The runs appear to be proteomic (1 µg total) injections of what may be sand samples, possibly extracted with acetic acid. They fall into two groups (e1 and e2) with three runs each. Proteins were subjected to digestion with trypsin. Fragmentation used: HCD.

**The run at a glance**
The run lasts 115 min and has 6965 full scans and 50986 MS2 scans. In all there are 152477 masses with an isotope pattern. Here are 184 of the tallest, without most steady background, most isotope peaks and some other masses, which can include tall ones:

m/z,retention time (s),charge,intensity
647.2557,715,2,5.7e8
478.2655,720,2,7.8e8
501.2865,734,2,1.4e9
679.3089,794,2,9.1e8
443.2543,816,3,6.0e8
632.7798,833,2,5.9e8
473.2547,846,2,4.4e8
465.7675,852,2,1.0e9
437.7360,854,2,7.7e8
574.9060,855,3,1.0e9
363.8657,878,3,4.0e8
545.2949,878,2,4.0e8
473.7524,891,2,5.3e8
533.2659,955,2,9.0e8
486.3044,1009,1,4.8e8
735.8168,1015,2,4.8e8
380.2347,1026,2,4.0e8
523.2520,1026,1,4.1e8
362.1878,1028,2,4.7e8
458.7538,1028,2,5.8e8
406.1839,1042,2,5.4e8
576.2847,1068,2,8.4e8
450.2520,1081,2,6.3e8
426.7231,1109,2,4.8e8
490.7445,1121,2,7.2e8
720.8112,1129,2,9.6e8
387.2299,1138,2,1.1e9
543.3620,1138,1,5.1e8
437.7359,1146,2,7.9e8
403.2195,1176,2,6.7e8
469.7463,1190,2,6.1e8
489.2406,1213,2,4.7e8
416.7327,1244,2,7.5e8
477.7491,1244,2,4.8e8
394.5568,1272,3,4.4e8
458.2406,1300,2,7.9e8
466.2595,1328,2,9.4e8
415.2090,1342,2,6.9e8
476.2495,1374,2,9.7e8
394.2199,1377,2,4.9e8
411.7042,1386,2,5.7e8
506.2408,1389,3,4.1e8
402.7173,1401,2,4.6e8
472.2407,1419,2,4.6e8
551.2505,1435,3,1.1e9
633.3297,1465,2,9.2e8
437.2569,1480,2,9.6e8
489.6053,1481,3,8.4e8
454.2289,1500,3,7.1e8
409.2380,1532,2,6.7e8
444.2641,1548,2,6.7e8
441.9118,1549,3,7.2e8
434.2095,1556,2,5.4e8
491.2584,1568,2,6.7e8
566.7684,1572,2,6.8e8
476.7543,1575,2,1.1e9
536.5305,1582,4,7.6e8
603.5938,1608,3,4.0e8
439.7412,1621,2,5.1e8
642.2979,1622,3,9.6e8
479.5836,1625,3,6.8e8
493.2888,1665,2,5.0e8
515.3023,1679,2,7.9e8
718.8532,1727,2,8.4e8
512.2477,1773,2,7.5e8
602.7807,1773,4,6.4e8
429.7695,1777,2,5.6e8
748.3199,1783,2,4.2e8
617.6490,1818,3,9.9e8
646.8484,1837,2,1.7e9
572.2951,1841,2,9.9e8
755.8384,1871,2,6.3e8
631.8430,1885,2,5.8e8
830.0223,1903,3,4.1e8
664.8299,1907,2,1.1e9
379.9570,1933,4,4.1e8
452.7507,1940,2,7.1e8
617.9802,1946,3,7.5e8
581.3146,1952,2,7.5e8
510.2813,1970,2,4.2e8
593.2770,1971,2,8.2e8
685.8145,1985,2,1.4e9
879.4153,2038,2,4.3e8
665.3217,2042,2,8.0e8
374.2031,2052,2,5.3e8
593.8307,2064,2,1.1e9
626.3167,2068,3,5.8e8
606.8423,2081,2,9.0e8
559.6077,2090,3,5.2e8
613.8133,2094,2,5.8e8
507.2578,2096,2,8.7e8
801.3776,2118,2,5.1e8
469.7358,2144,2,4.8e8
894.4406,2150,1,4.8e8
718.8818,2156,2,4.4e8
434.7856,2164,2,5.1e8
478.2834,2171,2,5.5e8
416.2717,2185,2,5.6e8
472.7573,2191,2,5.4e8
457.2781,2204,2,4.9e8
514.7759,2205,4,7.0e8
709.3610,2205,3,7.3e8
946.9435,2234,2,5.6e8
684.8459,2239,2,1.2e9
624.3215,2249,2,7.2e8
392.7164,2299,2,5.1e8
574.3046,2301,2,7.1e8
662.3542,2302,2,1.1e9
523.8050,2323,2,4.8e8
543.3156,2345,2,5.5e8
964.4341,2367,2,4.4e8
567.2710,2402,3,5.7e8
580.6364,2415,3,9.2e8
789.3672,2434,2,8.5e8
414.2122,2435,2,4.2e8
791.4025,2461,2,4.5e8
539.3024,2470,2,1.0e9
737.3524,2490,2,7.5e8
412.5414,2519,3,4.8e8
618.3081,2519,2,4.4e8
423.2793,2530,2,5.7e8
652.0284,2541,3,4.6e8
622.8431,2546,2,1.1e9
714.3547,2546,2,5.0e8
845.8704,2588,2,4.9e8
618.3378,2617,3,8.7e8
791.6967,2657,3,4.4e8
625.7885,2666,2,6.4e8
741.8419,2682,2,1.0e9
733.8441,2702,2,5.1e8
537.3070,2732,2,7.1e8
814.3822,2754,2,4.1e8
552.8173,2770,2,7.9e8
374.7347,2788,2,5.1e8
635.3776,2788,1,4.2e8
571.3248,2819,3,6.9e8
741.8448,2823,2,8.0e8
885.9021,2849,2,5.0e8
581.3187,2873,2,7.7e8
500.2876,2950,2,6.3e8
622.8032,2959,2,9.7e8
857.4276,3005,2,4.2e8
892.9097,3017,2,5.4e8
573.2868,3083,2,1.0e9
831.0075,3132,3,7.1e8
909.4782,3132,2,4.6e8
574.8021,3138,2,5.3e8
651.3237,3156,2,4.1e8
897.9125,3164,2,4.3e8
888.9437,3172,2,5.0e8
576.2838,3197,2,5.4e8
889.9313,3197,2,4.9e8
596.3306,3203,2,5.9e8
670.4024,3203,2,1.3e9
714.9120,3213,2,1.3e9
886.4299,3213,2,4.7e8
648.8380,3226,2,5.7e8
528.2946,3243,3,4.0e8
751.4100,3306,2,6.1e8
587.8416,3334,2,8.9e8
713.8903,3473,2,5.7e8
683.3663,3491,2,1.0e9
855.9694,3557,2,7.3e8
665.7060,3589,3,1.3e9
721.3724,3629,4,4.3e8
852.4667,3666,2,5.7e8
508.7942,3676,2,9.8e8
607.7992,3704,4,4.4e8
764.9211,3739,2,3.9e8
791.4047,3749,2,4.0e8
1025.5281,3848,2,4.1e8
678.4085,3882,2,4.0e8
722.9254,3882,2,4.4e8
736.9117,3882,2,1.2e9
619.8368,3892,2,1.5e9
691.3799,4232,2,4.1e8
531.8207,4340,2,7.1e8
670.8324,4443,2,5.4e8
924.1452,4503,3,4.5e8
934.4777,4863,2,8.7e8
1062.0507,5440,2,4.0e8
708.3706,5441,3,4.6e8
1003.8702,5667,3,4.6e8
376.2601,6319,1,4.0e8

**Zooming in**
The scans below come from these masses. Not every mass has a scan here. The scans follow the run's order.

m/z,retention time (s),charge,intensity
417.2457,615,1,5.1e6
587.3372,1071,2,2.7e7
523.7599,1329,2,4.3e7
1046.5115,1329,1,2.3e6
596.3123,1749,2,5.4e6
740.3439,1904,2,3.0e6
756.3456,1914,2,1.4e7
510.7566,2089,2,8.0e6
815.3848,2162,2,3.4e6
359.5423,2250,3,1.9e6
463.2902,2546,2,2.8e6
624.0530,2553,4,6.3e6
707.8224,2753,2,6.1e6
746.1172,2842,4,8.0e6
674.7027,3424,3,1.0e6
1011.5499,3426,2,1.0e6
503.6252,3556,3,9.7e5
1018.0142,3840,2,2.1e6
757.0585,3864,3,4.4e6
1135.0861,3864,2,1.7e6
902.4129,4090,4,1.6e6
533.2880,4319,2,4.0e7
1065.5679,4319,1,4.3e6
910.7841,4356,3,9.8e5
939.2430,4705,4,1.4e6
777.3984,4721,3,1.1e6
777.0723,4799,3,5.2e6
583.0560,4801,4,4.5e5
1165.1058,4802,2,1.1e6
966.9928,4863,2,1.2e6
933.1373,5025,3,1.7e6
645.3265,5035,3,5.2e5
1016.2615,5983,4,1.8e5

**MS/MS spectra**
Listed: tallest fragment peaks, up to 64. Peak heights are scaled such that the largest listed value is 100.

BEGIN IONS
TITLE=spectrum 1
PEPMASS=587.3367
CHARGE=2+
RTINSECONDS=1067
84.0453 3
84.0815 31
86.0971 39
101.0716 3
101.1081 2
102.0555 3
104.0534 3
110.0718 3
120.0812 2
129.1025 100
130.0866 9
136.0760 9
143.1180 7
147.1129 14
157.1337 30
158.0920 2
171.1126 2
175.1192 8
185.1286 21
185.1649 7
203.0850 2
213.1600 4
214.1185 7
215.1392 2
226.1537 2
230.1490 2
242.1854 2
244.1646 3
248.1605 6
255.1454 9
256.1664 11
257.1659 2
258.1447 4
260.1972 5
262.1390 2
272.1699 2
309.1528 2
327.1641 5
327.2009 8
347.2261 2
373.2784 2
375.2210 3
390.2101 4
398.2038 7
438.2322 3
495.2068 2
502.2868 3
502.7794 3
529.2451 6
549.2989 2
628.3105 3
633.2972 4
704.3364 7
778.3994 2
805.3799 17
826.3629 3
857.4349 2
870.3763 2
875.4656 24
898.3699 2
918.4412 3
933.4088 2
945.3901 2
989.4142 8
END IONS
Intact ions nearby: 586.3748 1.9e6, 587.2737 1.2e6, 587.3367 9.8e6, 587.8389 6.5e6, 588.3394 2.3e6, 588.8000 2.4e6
Sequence: GLKPTQAMVTK [firm]
Interpreted peaks: 84.0453: imm Q-NH3, 84.0815: imm K-NH3, 86.0971: imm L/I, 101.0716: imm Q, 101.1081: imm K, 104.0534: imm M, 129.1025: y1-H2O, 130.0866: y1-NH3, 143.1180: a2, 147.1129: y1, 171.1126: b2, 230.1490: y2-H2O, 248.1605: y2, 309.1528: internal PTQ-H2O, 327.1641: internal PTQ, 327.2009: internal KPT, 347.2261: y3, 398.2038: internal PTQA, 438.2322: y8^2, 502.2868: y9^2, 529.2451: internal PTQAM, 549.2989: y5, 628.3105: internal PTQAMV, 778.3994: y7, 875.4656: y8

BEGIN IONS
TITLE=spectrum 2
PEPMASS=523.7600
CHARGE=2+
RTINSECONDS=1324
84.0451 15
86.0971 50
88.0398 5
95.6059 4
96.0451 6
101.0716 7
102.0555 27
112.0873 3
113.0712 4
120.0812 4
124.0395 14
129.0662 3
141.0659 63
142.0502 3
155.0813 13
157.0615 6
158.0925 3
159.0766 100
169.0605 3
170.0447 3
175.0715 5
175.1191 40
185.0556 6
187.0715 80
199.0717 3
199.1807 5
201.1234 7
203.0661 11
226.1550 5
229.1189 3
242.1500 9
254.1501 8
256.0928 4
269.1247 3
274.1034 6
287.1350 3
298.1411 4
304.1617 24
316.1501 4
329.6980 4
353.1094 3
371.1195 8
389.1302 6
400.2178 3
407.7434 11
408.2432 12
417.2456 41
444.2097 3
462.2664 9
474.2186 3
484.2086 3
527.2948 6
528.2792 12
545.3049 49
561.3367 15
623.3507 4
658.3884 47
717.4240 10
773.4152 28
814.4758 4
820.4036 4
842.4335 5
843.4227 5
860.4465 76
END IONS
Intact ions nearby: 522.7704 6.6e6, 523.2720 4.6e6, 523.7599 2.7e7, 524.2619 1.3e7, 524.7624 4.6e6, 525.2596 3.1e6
Sequence: GESDLQLER [firm]
Interpreted peaks: 84.0451: imm E-H2O, 86.0971: imm L/I, 88.0398: imm D, 101.0716: imm Q, 102.0555: imm E, 112.0873: imm R-NH3, 158.0925: y1-NH3, 159.0766: a2, 169.0605: b2-H2O, 175.0715: internal SD-CO, 175.1191: y1, 185.0556: internal SD-H2O, 187.0715: b2, 201.1234: internal DL-CO, 203.0661: internal SD, 229.1189: internal DL, 242.1500: internal LQ, 256.0928: b3-H2O, 274.1034: b3, 287.1350: y2-NH3, 298.1411: internal SDL-H2O, 304.1617: y2, 316.1501: internal SDL, 329.6980: y5^2, 371.1195: b4-H2O, 389.1302: b4, 400.2178: y3-NH3, 417.2456: y3, 444.2097: internal SDLQ, 484.2086: b5-H2O, 527.2948: y4-H2O, 528.2792: y4-NH3, 545.3049: y4, 658.3884: y5, 773.4152: y6, 842.4335: y7-H2O, 843.4227: y7-NH3, 860.4465: y7
Likely interfering peptide: DDPGVVSVTR [z=2] - 462.2664: y4, 561.3367: y5, 717.4240: y7, 814.4758: y8

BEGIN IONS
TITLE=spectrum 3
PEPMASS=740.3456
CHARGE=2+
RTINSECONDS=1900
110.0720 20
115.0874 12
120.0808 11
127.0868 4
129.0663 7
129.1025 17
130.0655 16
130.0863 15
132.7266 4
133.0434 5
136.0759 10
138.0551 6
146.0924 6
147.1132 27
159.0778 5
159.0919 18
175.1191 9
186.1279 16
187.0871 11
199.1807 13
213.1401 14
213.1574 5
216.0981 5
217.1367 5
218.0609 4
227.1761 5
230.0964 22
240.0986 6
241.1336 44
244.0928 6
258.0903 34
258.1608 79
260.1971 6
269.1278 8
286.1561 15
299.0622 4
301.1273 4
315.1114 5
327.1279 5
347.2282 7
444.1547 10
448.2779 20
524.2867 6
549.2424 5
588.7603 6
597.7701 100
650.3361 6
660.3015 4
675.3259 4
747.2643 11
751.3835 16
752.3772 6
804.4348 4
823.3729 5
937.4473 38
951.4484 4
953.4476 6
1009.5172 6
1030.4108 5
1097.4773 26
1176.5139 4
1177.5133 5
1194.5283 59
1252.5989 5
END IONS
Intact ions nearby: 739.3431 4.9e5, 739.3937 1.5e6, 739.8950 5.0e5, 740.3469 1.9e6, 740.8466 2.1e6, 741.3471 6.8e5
Sequence: WVPC[Carbamidomethyl]GETSDTSLK [firm]
Interpreted peaks: 129.1025: y1-H2O, 130.0863: y1-NH3, 133.0434: imm C(cam), 147.1132: y1, 159.0919: imm W, 218.0609: internal C[Carbamidomethyl]G, 230.0964: internal PC[Carbamidomethyl]-CO, 258.0903: internal PC[Carbamidomethyl], 258.1608: a2, 260.1971: y2, 286.1561: b2, 315.1114: internal PC[Carbamidomethyl]G, 347.2282: y3, 444.1547: internal PC[Carbamidomethyl]GE, 448.2779: y4, 549.2424: y10^2, 588.7603: y11-H2O^2, 597.7701: y11^2, 650.3361: y6, 751.3835: y7, 937.4473: y9, 1097.4773: y10, 1176.5139: y11-H2O, 1177.5133: y11-NH3, 1194.5283: y11

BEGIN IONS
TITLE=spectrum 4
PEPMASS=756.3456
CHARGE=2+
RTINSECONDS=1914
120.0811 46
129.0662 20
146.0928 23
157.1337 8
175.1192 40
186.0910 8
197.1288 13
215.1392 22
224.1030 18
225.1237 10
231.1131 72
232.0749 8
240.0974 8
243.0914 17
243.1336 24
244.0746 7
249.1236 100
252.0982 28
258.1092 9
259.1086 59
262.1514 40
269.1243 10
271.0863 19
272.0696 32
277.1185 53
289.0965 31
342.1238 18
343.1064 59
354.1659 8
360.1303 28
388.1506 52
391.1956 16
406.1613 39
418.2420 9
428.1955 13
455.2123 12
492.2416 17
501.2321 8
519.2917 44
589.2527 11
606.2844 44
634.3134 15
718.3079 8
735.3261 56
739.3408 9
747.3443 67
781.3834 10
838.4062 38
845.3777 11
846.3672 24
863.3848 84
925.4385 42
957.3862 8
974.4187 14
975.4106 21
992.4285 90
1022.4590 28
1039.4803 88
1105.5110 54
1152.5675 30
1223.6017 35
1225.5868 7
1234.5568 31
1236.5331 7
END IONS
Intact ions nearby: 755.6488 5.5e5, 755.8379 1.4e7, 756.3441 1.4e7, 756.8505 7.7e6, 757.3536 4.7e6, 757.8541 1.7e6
Sequence: QC[Carbamidomethyl]AINSGFDTSGVR [good]
Interpreted peaks: 120.0811: imm F, 175.1192: y1, 271.0863: b2-H2O, 272.0696: b2-NH3, 289.0965: b2, 342.1238: b3-H2O, 343.1064: b3-NH3, 360.1303: b3, 391.1956: y7^2, 418.2420: y4, 455.2123: b4-H2O, 519.2917: y5, 634.3134: y6, 747.3443: p-H2O^2, 781.3834: y7, 838.4062: y8, 925.4385: y9, 1022.4590: y10-NH3, 1039.4803: y10, 1152.5675: y11, 1223.6017: y12
Likely interfering peptide: EFELEQENTESR [z=2] - 262.1514: y2, 277.1185: b2, 406.1613: b3, 492.2416: y4, 606.2844: y5, 735.3261: y6, 863.3848: y7, 992.4285: y8, 1105.5110: y9, 1234.5568: y10

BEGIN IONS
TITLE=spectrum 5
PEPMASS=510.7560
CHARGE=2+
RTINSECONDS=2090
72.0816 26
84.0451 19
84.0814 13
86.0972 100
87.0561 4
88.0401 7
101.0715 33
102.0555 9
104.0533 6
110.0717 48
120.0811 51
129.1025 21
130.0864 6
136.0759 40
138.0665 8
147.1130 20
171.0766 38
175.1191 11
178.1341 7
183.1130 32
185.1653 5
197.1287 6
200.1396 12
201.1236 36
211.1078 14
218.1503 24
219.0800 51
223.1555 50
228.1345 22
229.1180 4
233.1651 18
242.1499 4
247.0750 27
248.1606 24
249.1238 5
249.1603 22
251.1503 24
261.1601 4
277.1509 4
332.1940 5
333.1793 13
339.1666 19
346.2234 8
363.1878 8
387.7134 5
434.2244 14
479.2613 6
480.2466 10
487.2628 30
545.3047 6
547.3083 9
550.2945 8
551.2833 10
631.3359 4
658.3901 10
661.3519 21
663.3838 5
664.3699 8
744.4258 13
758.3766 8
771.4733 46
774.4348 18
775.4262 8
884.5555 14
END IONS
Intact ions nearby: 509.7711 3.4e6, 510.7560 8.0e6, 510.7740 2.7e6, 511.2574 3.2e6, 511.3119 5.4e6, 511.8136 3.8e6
Sequence: DMINIADTK [firm]
Interpreted peaks: 84.0814: imm K-NH3, 86.0972: imm L/I, 87.0561: imm N, 88.0401: a1, 104.0533: imm M, 129.1025: y1-H2O, 130.0864: y1-NH3, 147.1130: y1, 219.0800: a2, 247.0750: b2, 248.1606: y2, 363.1878: y3, 434.2244: y4, 547.3083: y5, 661.3519: y6, 774.4348: y7
Likely interfering peptide: HILLALGER [z=2] - 175.1191: y1, 251.1503: b2, 545.3047: y5, 658.3901: y6, 771.4733: y7, 884.5555: y8

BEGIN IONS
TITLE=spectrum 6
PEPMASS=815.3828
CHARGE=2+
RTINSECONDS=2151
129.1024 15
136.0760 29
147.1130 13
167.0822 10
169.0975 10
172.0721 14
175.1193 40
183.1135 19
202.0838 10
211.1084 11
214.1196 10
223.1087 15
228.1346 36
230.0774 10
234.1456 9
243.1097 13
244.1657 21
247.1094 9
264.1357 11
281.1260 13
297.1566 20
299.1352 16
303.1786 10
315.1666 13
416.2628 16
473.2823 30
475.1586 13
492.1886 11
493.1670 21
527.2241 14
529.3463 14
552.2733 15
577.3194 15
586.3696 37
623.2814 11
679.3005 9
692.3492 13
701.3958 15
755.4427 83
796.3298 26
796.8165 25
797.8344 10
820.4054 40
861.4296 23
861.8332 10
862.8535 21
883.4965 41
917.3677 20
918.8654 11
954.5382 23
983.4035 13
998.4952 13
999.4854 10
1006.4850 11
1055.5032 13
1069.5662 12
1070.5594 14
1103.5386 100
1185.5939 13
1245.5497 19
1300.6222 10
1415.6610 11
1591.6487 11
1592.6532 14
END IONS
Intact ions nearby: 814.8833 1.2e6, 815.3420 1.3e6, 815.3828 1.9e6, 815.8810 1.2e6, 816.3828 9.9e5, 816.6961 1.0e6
Sequence: NGGPSNPWGADSTEIK [good]
Interpreted peaks: 129.1024: y1-H2O, 147.1130: y1, 172.0721: b2, 527.2241: b6, 552.2733: y10^2, 577.3194: y5, 692.3492: y6, 820.4054: y8, 1006.4850: y9, 1103.5386: y10

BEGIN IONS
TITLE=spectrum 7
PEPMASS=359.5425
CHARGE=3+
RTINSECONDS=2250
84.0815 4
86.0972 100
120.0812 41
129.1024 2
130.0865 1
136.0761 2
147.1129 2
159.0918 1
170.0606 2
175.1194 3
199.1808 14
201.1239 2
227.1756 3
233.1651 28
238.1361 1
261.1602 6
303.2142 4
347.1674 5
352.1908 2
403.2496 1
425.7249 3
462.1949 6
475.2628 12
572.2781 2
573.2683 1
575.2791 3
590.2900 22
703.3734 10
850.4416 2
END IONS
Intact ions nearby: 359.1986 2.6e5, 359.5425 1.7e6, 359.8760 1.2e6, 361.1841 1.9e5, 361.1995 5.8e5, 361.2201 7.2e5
Sequence: LLFIDGDRK [firm]
Interpreted peaks: 84.0815: imm K-NH3, 86.0972: imm L/I, 120.0812: imm F, 129.1024: y1-H2O, 130.0865: y1-NH3, 147.1129: y1, 199.1808: a2, 227.1756: b2, 233.1651: internal LF-CO, 238.1361: y4^2, 261.1602: internal LF, 303.2142: y2, 352.1908: y6^2, 425.7249: y7^2, 475.2628: y4, 572.2781: y5-H2O, 573.2683: y5-NH3, 590.2900: y5, 703.3734: y6, 850.4416: y7

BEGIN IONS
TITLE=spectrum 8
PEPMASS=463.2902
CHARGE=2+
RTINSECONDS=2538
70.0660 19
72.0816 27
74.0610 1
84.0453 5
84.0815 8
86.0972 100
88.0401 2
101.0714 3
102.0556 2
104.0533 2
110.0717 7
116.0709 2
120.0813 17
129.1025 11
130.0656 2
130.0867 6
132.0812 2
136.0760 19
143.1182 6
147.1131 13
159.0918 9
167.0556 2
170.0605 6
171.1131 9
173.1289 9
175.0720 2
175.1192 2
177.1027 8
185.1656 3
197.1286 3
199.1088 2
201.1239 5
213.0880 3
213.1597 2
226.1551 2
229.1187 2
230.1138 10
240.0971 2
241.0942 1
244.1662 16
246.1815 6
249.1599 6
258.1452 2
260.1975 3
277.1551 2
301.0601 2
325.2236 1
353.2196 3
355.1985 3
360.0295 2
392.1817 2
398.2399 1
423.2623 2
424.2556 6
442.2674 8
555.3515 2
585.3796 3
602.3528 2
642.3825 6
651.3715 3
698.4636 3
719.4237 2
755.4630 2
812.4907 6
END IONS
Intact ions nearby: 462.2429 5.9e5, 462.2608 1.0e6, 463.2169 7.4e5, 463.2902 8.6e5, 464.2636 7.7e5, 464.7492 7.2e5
Sequence: LGLSIPTPK [firm]
Interpreted peaks: 70.0660: imm P, 74.0610: imm T, 84.0815: imm K-NH3, 86.0972: imm L/I, 129.1025: y1-H2O, 130.0867: y1-NH3, 143.1182: a2, 147.1131: y1, 171.1131: b2, 173.1289: internal LS-CO, 199.1088: internal PT, 201.1239: internal LS, 226.1551: y2-H2O, 244.1662: y2, 258.1452: internal GLS, 353.2196: b4-H2O, 424.2556: y4-H2O, 442.2674: y4, 555.3515: y5, 642.3825: y6, 755.4630: y7, 812.4907: y8

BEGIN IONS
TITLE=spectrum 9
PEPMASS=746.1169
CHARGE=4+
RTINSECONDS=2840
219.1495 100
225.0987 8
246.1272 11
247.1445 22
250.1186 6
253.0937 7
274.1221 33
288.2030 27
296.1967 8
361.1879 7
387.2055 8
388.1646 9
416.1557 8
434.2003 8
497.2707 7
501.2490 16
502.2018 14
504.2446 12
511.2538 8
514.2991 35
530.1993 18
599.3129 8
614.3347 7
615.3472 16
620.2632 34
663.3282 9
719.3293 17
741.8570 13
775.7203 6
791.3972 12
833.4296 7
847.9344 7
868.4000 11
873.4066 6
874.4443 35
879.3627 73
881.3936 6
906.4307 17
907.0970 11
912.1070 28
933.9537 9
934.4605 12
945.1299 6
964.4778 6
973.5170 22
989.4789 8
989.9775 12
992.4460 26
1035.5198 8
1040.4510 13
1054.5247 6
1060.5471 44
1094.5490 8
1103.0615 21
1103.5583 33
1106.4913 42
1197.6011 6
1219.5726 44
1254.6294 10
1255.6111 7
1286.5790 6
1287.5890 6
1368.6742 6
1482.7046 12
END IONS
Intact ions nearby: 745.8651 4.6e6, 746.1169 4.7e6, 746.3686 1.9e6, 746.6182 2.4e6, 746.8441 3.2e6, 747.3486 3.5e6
Sequence: FVNYDHPIQGDIVNNGHSVQMTPELR as its M+1 isotope [firm]
Interpreted peaks: 219.1495: a2, 225.0987: internal HS, 247.1445: b2, 253.0937: internal DH, 288.2030: y2, 361.1879: b3, 416.1557: internal YDH, 497.2707: y4-NH3, 511.2538: internal PIQGD, 514.2991: y4, 530.1993: internal NYDH, 599.3129: y10^2, 615.3472: y5, 741.8570: y13^2, 791.3972: y14^2, 847.9344: y15^2, 874.4443: y7, 912.1070: y24^3, 933.9537: y17^2, 934.4605: y17^2 M+1, 945.1299: y25^3, 973.5170: y8, 989.4789: y18-NH3^2, 989.9775: y18-NH3^2 M+1, 1054.5247: y19^2, 1060.5471: y9, 1094.5490: y20-NH3^2, 1103.0615: y20^2, 1103.5583: y20^2 M+1, 1197.6011: y10, 1254.6294: y11, 1286.5790: b11, 1287.5890: b11 M+1, 1368.6742: y12, 1482.7046: y13

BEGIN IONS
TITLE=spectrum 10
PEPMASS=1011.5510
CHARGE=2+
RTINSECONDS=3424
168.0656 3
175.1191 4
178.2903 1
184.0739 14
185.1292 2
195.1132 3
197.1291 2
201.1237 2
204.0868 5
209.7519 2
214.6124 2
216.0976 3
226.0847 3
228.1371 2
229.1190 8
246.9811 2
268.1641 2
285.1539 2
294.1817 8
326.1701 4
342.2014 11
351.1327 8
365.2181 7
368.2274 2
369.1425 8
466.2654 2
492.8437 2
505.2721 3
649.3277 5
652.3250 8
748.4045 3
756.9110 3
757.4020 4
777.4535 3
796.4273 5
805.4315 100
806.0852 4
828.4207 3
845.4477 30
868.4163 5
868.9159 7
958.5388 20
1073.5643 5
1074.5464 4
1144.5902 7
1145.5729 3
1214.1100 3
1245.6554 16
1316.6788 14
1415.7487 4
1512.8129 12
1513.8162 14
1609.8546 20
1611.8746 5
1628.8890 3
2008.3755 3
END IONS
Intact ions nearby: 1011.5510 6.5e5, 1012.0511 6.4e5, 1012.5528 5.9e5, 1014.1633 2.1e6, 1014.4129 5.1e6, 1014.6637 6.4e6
Sequence: LDLAPPVATADLPVGSSGSVR [firm]
Interpreted peaks: 175.1191: y1, 185.1292: internal LA, 195.1132: internal PP, 197.1291: internal PV, 201.1237: a2, 229.1190: b2, 268.1641: internal PVA, 294.1817: internal PPV, 326.1701: internal DLP, 342.2014: b3, 365.2181: internal APPV, 466.2654: internal PPVAT, 505.2721: y5, 649.3277: y7, 748.4045: y8, 756.9110: y16^2, 777.4535: b8, 796.4273: y17-H2O^2, 805.4315: y17^2, 828.4207: y9-NH3, 845.4477: y9, 958.5388: y10, 1073.5643: y11, 1144.5902: y12, 1245.6554: y13, 1316.6788: y14, 1415.7487: y15, 1512.8129: y16, 1513.8162: y16 M+1, 1609.8546: y17

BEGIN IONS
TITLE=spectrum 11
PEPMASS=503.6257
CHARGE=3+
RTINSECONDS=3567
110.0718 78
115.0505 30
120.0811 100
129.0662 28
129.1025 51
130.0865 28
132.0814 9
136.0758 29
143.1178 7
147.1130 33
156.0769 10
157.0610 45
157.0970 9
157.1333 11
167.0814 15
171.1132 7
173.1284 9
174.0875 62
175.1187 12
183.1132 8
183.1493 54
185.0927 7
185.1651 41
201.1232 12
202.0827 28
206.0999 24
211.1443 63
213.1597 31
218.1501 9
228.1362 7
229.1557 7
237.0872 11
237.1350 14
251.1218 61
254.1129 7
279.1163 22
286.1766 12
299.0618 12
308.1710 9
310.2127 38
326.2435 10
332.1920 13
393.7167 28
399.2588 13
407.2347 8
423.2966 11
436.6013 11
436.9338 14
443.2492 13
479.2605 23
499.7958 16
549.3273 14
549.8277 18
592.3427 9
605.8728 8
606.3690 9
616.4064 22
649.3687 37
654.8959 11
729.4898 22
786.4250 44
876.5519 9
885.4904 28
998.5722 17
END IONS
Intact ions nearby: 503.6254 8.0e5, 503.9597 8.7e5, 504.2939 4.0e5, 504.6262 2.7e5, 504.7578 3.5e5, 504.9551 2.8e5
Sequence: NSPLVIVHGLFGQK [firm]
Interpreted peaks: 110.0718: imm H, 120.0811: imm F, 129.1025: y1-H2O, 130.0865: y1-NH3, 143.1178: internal GL-CO, 147.1130: y1, 157.0970: internal SP-CO, 167.0814: internal SP-H2O, 171.1132: internal GL, 174.0875: a2, 183.1493: internal PL-CO, 185.0927: internal SP, 185.1651: internal LV-CO, 202.0827: b2, 211.1443: internal PL, 213.1597: internal LV, 237.1350: internal VH, 308.1710: internal HGL, 310.2127: internal PLV, 326.2435: internal LVI, 332.1920: y3, 393.7167: y7^2, 423.2966: internal PLVI, 436.6013: y12^3, 436.9338: y12^3 M+1, 443.2492: y8^2, 479.2605: y4, 499.7958: y9^2, 549.3273: y10^2, 549.8277: y10^2 M+1, 592.3427: y5, 605.8728: y11^2, 606.3690: b6-H2O, 649.3687: y6, 786.4250: y7, 885.4904: y8, 998.5722: y9

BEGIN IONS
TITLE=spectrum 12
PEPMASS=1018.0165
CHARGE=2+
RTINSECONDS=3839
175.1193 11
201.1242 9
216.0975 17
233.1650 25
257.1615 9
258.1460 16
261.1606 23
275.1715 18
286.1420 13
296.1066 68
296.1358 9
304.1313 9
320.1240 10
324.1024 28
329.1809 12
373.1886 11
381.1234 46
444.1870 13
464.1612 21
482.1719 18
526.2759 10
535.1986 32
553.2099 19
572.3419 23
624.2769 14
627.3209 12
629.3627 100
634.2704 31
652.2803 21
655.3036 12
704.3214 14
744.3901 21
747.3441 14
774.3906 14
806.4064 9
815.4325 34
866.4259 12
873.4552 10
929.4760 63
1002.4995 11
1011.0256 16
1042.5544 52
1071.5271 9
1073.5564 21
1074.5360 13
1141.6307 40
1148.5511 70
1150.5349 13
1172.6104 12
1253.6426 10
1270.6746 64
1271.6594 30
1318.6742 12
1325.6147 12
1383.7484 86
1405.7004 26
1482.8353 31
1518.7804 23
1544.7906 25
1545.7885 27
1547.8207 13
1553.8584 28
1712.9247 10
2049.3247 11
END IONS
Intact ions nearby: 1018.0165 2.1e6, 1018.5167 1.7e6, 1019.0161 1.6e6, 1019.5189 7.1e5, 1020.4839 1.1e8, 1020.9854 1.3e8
Sequence: C[Carbamidomethyl]YGTAVLEVLNADGPSIQK [firm]
Interpreted peaks: 201.1242: internal SI, 257.1615: y2-H2O, 258.1460: y2-NH3, 275.1715: y2, 296.1066: a2, 324.1024: b2, 329.1809: internal SIQ, 381.1234: b3, 464.1612: b4-H2O, 482.1719: b4, 535.1986: b5-H2O, 553.2099: b5, 572.3419: y5, 627.3209: y12-NH3^2, 629.3627: y6, 634.2704: b6-H2O, 652.2803: b6, 744.3901: y7, 747.3441: b7-H2O, 815.4325: y8, 929.4760: y9, 1042.5544: y10, 1141.6307: y11, 1253.6426: y12-NH3, 1270.6746: y12, 1383.7484: y13, 1482.8353: y14, 1553.8584: y15

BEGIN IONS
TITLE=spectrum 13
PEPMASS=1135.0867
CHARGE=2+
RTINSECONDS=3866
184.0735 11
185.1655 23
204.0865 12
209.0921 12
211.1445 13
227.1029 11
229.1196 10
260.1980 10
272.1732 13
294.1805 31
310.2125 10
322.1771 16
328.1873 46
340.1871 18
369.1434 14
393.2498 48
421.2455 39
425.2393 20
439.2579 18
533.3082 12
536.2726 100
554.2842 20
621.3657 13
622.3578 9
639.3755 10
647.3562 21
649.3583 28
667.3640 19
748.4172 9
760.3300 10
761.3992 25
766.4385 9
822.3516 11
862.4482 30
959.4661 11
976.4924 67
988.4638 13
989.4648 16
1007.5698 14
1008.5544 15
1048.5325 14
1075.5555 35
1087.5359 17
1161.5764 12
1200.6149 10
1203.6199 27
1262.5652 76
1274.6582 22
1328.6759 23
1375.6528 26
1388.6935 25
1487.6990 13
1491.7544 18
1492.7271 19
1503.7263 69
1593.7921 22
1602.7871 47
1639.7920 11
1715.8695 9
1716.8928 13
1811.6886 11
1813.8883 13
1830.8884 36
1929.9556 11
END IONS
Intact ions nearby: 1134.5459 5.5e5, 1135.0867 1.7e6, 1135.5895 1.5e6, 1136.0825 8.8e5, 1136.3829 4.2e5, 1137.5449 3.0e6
Sequence: EPLVDIVDNAQVNTNNC[Carbamidomethyl]LLK [firm]
Interpreted peaks: 209.0921: b2-H2O, 211.1445: internal PL, 227.1029: b2, 229.1196: internal DI, 260.1980: y2, 310.2125: internal PLV, 322.1771: b3-H2O, 328.1873: internal LVD, 340.1871: b3, 421.2455: b4-H2O, 425.2393: internal PLVD, 439.2579: b4, 533.3082: y4, 536.2726: b5-H2O, 554.2842: b5, 639.3755: a6, 647.3562: y5, 649.3583: b6-H2O, 667.3640: b6, 748.4172: b7-H2O, 761.3992: y6, 766.4385: b7, 862.4482: y7, 959.4661: y8-NH3, 976.4924: y8, 1048.5325: b10-H2O, 1075.5555: y9, 1203.6199: y10, 1274.6582: y11, 1388.6935: y12, 1491.7544: b14-NH3, 1503.7263: y13, 1602.7871: y14, 1715.8695: y15, 1813.8883: y16-NH3, 1830.8884: y16, 1929.9556: y17

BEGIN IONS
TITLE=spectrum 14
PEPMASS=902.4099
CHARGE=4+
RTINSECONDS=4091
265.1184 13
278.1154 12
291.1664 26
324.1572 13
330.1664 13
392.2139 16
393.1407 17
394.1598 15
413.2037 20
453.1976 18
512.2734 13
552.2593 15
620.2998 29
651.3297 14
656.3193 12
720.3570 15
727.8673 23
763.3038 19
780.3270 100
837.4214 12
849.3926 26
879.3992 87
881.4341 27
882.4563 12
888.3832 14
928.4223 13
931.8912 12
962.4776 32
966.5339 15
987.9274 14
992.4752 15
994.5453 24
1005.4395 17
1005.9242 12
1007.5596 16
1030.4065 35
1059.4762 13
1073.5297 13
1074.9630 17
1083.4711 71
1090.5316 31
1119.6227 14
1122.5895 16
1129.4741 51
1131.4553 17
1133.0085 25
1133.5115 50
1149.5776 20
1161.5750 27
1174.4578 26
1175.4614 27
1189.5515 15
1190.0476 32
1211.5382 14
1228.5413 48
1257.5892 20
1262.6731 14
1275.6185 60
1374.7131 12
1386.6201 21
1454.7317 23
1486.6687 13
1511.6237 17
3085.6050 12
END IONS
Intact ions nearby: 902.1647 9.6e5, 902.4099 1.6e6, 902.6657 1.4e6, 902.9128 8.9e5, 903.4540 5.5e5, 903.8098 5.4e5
Sequence: GGYDQGPPEEVVLVGVFSHQC[Carbamidomethyl]QDDIVC[Carbamidomethyl]NNTSGK as its M+1 isotope [good]
Interpreted peaks: 278.1154: b3, 291.1664: y3, 324.1572: internal PPE, 392.2139: y4, 393.1407: b4, 453.1976: internal PPEE, 620.2998: y6, 763.3038: y7-NH3, 780.3270: y7, 879.3992: y8, 888.3832: y15^2, 931.8912: y16^2, 992.4752: y9, 1005.4395: y17^2, 1030.4065: b10, 1074.9630: y19-NH3^2, 1083.4711: y19^2, 1129.4741: b11, 1133.0085: y20^2, 1133.5115: y20^2 M+1, 1189.5515: y21^2, 1190.0476: y21^2 M+1, 1211.5382: b12-NH3, 1228.5413: b12

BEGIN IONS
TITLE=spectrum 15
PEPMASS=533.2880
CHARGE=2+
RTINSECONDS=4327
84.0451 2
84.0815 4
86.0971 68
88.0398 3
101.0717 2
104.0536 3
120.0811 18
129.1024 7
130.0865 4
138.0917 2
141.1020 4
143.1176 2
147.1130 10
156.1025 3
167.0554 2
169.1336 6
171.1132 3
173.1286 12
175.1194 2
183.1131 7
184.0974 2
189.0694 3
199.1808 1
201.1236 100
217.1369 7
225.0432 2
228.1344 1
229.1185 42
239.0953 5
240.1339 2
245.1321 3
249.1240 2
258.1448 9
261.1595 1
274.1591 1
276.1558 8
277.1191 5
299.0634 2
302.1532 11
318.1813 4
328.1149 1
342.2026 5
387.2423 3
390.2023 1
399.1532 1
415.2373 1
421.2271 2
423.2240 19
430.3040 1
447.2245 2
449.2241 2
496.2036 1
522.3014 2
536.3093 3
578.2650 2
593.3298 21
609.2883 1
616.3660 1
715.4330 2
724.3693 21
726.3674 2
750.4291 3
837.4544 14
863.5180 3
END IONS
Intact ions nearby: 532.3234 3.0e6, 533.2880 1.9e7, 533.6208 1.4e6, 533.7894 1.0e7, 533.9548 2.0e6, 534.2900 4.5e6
Sequence: DLLMGIFEK [firm]
Interpreted peaks: 84.0451: imm E-H2O, 84.0815: imm K-NH3, 86.0971: imm L/I, 88.0398: a1, 104.0536: imm M, 120.0811: imm F, 129.1024: y1-H2O, 130.0865: y1-NH3, 143.1176: internal GI-CO, 147.1130: y1, 171.1132: internal GI, 189.0694: internal MG, 201.1236: a2, 217.1369: internal LM-CO, 229.1185: b2, 245.1321: internal LM, 249.1240: internal FE-CO, 258.1448: y2-H2O, 261.1595: internal IF, 276.1558: y2, 277.1191: internal FE, 302.1532: internal LMG, 318.1813: internal GIF, 342.2026: b3, 390.2023: internal IFE, 415.2373: internal LLMG, 423.2240: y3, 447.2245: internal GIFE, 449.2241: internal MGIF, 536.3093: y4, 593.3298: y5, 724.3693: y6, 837.4544: y7

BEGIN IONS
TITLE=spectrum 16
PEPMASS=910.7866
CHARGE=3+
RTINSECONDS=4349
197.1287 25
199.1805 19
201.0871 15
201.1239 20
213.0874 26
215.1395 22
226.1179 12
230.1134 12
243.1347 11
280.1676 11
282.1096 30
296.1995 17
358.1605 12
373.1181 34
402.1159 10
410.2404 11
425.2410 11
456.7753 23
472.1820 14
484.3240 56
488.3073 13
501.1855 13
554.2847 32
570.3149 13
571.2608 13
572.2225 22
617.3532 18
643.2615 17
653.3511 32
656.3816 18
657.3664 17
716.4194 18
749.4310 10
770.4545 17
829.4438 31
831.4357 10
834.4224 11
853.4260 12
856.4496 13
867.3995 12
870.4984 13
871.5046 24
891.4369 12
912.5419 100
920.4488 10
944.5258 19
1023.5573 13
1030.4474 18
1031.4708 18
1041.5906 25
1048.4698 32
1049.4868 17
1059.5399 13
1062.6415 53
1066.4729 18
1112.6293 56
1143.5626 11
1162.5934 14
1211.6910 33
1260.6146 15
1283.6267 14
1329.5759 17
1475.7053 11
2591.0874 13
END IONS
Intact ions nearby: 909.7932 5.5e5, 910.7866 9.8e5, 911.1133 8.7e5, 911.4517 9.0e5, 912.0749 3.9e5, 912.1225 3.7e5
Sequence: ILTTGESWC[Carbamidomethyl]PDC[Carbamidomethyl]VVAEPVVEEVIK [good]
Interpreted peaks: 199.1805: a2, 296.1995: internal PVV, 358.1605: internal VEE, 373.1181: internal C[Carbamidomethyl]PD, 425.2410: internal EPVV, 456.7753: y8^2, 488.3073: y4, 554.2847: internal PVVEE, 617.3532: y5, 653.3511: internal PVVEEV, 716.4194: y6, 912.5419: y8, 1041.5906: y9, 1048.4698: b9, 1112.6293: y10, 1211.6910: y11

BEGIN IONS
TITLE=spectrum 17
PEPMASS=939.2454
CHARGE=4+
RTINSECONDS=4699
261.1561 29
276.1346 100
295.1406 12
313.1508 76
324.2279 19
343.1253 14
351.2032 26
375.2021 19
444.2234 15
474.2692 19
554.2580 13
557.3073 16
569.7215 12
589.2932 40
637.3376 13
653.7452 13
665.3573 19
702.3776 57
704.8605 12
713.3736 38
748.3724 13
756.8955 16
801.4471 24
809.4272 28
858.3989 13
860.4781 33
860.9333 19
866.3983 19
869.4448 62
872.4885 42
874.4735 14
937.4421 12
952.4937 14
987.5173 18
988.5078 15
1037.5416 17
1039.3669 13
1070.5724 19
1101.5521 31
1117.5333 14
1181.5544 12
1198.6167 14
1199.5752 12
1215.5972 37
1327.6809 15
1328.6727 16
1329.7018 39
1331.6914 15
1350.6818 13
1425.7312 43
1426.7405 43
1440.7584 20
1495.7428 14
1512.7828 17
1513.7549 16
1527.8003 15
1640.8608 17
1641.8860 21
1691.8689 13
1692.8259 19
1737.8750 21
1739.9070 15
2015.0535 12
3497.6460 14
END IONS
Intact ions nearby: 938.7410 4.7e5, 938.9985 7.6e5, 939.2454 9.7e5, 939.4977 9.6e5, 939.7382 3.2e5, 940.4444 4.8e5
Sequence: FQVSILEQC[Carbamidomethyl]FDKPVPLIPQSPLNNDAVIDNVNK as its M+2 isotope [firm]
Interpreted peaks: 261.1561: y2, 276.1346: b2, 295.1406: internal PQS-H2O, 313.1508: internal PQS, 324.2279: internal PLI, 375.2021: b3, 444.2234: b4-H2O, 474.2692: y4, 554.2580: internal PLNND, 557.3073: b5-H2O, 589.2932: y5, 702.3776: y6, 704.8605: y13-NH3^2, 713.3736: y13^2, 748.3724: b12^2, 756.8955: y14^2, 801.4471: y7, 860.9333: y16-NH3^2, 869.4448: y16^2, 872.4885: y8, 987.5173: y9, 1101.5521: y10, 1215.5972: y11, 1328.6727: y12, 1425.7312: y13, 1426.7405: y13 M+1, 1440.7584: b25^2, 1495.7428: b12, 1512.7828: y14, 1691.8689: b14, 1737.8750: y16, 2015.0535: b17

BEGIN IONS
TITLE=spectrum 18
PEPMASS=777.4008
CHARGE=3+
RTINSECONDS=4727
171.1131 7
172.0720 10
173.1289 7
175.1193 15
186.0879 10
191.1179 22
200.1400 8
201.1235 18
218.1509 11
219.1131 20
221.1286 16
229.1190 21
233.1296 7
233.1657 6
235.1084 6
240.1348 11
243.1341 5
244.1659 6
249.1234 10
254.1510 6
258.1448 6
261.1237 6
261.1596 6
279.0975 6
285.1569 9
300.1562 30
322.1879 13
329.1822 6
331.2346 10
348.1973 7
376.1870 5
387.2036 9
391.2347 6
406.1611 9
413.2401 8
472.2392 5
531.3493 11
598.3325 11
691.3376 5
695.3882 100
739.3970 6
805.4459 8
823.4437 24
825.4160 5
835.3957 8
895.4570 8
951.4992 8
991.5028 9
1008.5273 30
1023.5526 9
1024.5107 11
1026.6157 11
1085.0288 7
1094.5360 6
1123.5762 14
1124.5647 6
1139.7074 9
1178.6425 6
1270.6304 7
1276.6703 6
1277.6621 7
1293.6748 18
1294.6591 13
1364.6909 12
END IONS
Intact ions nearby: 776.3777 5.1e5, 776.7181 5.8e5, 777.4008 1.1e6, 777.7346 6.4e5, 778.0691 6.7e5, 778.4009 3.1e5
Sequence: AFLGSVDYLAN[Deamidated]GLGQQPYLFR [firm]
Interpreted peaks: 171.1131: internal LG, 175.1193: y1, 186.0879: internal GQ, 191.1179: a2, 219.1131: b2, 233.1296: internal PY-CO, 233.1657: internal FL-CO, 240.1348: internal LGS-H2O, 258.1448: internal LGS, 261.1237: internal PY, 261.1596: internal FL, 279.0975: internal DY, 300.1562: internal LAN[Deamidated], 322.1879: y2, 348.1973: y5^2, 598.3325: y4, 695.3882: y5, 739.3970: y13^2, 823.4437: y6, 835.3957: b8-H2O, 951.4992: y7, 991.5028: y8-NH3, 1008.5273: y8, 1178.6425: y10, 1293.6748: y11, 1364.6909: y12

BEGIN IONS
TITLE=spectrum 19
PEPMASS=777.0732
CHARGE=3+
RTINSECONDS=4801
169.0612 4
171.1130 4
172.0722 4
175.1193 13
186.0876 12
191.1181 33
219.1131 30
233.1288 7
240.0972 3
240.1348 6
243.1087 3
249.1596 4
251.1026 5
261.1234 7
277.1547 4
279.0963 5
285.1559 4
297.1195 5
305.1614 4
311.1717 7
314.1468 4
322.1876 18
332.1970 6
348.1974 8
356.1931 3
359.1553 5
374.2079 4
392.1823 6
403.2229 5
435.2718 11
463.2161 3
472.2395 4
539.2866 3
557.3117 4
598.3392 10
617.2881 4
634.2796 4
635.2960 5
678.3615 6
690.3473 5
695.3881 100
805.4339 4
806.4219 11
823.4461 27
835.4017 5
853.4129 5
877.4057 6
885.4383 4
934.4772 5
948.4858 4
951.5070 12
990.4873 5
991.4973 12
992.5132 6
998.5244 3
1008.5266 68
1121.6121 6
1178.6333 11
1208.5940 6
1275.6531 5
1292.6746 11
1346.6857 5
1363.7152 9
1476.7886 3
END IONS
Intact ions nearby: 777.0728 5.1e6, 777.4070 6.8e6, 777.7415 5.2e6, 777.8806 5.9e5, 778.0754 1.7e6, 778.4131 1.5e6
Compared with scan 18, the neutral mass is about 0.98 Da lighter. Recurring here: that scan's y2, y4, y5, y5^2, y6, y7, y8 and y10. Shifted by that mass: that scan's y11 to 1292.6746, y12 to 1363.7152.
Sequence: AFLGSVDYLANGLGQQPYLFR [firm]
Interpreted peaks: 171.1130: internal LG, 172.0722: internal NG, 175.1193: y1, 186.0876: internal AN, 191.1181: a2, 219.1131: b2, 233.1288: internal PY-CO, 243.1087: internal ANG, 249.1596: internal YL-CO, 251.1026: internal DY-CO, 261.1234: internal PY, 277.1547: internal YL, 279.0963: internal DY, 285.1559: internal NGL, 305.1614: y2-NH3, 314.1468: internal GQQ, 322.1876: y2, 332.1970: b3, 348.1974: y5^2, 356.1931: internal LANG, 359.1553: internal GSVD, 374.2079: internal PYL, 392.1823: internal DYL, 435.2718: y3, 463.2161: internal DYLA, 557.3117: b6-H2O, 598.3392: y4, 678.3615: y5-NH3, 690.3473: b7, 695.3881: y5, 806.4219: y6-NH3, 823.4461: y6, 835.4017: b8-H2O, 853.4129: b8, 934.4772: y7-NH3, 948.4858: b9-H2O, 951.5070: y7, 991.4973: y8-NH3, 1008.5266: y8, 1121.6121: y9, 1178.6333: y10, 1208.5940: b12, 1275.6531: y11-NH3, 1292.6746: y11, 1346.6857: y12-NH3, 1363.7152: y12, 1476.7886: y13

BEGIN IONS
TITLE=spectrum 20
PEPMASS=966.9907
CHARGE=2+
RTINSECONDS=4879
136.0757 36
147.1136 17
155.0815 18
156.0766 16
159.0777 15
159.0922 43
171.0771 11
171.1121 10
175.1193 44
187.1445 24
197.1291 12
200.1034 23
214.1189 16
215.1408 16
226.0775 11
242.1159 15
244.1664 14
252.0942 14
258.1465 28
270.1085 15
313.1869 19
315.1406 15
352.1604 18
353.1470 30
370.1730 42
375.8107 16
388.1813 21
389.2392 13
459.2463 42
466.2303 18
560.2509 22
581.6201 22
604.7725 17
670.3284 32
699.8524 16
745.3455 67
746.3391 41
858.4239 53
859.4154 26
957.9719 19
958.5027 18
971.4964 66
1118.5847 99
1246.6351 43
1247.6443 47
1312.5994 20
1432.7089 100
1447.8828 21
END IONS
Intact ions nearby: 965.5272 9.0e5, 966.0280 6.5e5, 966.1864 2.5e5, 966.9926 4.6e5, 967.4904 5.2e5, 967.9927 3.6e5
Sequence: QASTIWQFLLGNDFHR [firm]
Interpreted peaks: 159.0777: internal AS, 159.0922: imm W, 171.1121: internal LG, 175.1193: y1, 187.1445: internal TI-CO, 197.1291: internal TI-H2O, 200.1034: b2, 215.1408: internal TI, 270.1085: b3-NH3, 370.1730: b4-H2O, 388.1813: b4, 459.2463: y3, 670.3284: b6-NH3, 745.3455: y6, 858.4239: y7, 957.9719: p-H2O^2, 971.4964: y8, 1118.5847: y9, 1246.6351: y10, 1247.6443: y10 M+1, 1432.7089: y11

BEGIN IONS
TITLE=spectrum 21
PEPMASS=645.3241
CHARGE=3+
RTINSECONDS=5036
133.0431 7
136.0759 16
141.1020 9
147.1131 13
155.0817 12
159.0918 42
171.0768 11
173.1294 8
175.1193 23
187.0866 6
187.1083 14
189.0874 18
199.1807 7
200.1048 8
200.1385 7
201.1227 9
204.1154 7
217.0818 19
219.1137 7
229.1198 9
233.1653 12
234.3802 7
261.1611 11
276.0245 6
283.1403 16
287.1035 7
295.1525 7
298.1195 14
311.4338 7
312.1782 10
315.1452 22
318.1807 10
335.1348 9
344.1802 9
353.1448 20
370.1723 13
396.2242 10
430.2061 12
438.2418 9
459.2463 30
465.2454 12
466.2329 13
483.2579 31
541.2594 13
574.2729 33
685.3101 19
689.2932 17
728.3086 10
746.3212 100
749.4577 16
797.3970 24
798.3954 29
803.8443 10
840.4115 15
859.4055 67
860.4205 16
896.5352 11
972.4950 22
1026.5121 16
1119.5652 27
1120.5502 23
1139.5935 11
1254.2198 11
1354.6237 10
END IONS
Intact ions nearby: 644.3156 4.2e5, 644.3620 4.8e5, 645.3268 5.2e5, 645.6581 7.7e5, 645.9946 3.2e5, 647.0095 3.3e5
Against scan 20, the neutral mass is about 0.98 Da heavier. Recurring here: that scan's b2, y1 and y3. Shifted by that mass: that scan's y6 to 746.3212, y7 to 859.4055, y8 to 972.4950, y9 to 1119.5652.
Sequence: QASTIWQFLLGN[Deamidated]DFHR [firm]
Interpreted peaks: 159.0918: imm W, 171.0768: internal ST-H2O, 175.1193: y1, 189.0874: internal ST, 200.1048: b2, 233.1653: internal FL-CO, 261.1611: internal FL, 295.1525: y2-NH3, 312.1782: y2, 315.1452: internal WQ, 370.1723: b4-H2O, 430.2061: y7^2, 459.2463: y3, 483.2579: b5-H2O, 574.2729: y4, 728.3086: y6-H2O, 746.3212: y6, 797.3970: b7-H2O, 859.4055: y7, 972.4950: y8, 1119.5652: y9

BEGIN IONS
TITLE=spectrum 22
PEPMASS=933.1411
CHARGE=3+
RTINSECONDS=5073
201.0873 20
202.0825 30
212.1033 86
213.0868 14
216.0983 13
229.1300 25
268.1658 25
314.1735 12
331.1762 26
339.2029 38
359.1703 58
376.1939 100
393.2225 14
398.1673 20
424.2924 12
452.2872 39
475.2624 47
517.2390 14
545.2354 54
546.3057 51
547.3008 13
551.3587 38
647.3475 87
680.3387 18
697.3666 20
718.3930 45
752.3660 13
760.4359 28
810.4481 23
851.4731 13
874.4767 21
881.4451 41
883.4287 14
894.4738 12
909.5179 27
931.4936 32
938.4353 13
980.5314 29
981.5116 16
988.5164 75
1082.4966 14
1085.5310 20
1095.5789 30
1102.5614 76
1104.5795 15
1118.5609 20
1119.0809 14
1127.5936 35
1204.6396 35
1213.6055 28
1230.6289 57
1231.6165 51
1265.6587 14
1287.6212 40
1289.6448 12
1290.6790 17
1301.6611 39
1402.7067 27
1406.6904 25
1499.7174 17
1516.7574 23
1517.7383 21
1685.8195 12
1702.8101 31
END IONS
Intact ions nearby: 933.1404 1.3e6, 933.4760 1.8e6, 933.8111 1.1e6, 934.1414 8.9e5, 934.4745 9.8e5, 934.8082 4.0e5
Sequence: DAPNFPGLALVWNTAQNGGNLTAVSNR [firm]
Interpreted peaks: 202.0825: internal SN, 212.1033: internal PN, 216.0983: internal NT, 229.1300: y4-H2O^2, 268.1658: internal PGL, 339.2029: internal PGLA, 359.1703: y3-NH3, 376.1939: y3, 398.1673: b4, 452.2872: internal PGLAL, 475.2624: y4, 517.2390: a5, 545.2354: b5, 546.3057: y5, 551.3587: internal PGLALV, 647.3475: y6, 760.4359: y7, 874.4767: y8, 883.4287: b9, 931.4936: y9, 988.5164: y10, 1085.5310: y11-NH3, 1095.5789: b11, 1102.5614: y11, 1118.5609: y22-NH3^2, 1213.6055: y12-NH3, 1230.6289: y12, 1301.6611: y13, 1402.7067: y14, 1499.7174: y15-NH3, 1516.7574: y15, 1685.8195: y16-NH3, 1702.8101: y16

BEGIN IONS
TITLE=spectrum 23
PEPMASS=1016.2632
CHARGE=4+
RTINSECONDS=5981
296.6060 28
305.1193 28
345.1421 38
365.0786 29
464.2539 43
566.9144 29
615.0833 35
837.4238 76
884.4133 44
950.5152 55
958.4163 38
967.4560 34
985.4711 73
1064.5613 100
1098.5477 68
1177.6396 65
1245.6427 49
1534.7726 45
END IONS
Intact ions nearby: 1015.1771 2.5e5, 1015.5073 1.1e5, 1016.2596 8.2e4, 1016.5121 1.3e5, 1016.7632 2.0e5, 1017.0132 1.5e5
Sequence: ERDPATVDTLFLDNAEDGQIGGLTDQLINLEMLSMVK [tentative]
Interpreted peaks: 345.1421: internal TDQ, 464.2539: y4, 837.4238: y7, 884.4133: b8, 950.5152: y8, 967.4560: b9-H2O, 985.4711: b9, 1064.5613: y9, 1098.5477: b10, 1177.6396: y10, 1245.6427: b11

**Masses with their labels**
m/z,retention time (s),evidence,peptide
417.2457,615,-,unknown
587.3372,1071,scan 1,GLKPTQAMVTK
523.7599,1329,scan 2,GESDLQLER
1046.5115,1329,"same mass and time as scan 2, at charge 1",GESDLQLER
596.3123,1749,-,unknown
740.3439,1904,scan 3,WVPC[Carbamidomethyl]GETSDTSLK
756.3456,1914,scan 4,QC[Carbamidomethyl]AINSGFDTSGVR
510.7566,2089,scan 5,DMINIADTK
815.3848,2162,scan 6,NGGPSNPWGADSTEIK
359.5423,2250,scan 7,LLFIDGDRK
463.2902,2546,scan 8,LGLSIPTPK
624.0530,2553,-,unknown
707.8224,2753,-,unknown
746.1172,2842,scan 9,FVNYDHPIQGDIVNNGHSVQMTPELR as its M+1 isotope
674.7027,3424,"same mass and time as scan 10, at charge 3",LDLAPPVATADLPVGSSGSVR
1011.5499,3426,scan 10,LDLAPPVATADLPVGSSGSVR
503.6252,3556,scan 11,NSPLVIVHGLFGQK
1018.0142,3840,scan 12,C[Carbamidomethyl]YGTAVLEVLNADGPSIQK
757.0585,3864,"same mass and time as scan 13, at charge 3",EPLVDIVDNAQVNTNNC[Carbamidomethyl]LLK
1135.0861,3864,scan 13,EPLVDIVDNAQVNTNNC[Carbamidomethyl]LLK
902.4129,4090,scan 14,GGYDQGPPEEVVLVGVFSHQC[Carbamidomethyl]QDDIVC[Carbamidomethyl]NNTSGK as its M+1 isotope
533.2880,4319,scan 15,DLLMGIFEK
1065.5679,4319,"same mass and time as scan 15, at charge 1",DLLMGIFEK
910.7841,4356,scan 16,ILTTGESWC[Carbamidomethyl]PDC[Carbamidomethyl]VVAEPVVEEVIK
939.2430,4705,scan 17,FQVSILEQC[Carbamidomethyl]FDKPVPLIPQSPLNNDAVIDNVNK as its M+2 isotope
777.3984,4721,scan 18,AFLGSVDYLAN[Deamidated]GLGQQPYLFR
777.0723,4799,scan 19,AFLGSVDYLANGLGQQPYLFR
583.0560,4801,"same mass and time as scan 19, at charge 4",AFLGSVDYLANGLGQQPYLFR
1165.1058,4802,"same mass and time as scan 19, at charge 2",AFLGSVDYLANGLGQQPYLFR
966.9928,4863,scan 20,QASTIWQFLLGNDFHR
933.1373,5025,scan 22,DAPNFPGLALVWNTAQNGGNLTAVSNR
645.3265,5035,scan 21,QASTIWQFLLGN[Deamidated]DFHR
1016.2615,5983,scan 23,ERDPATVDTLFLDNAEDGQIGGLTDQLINLEMLSMVK (uncertain)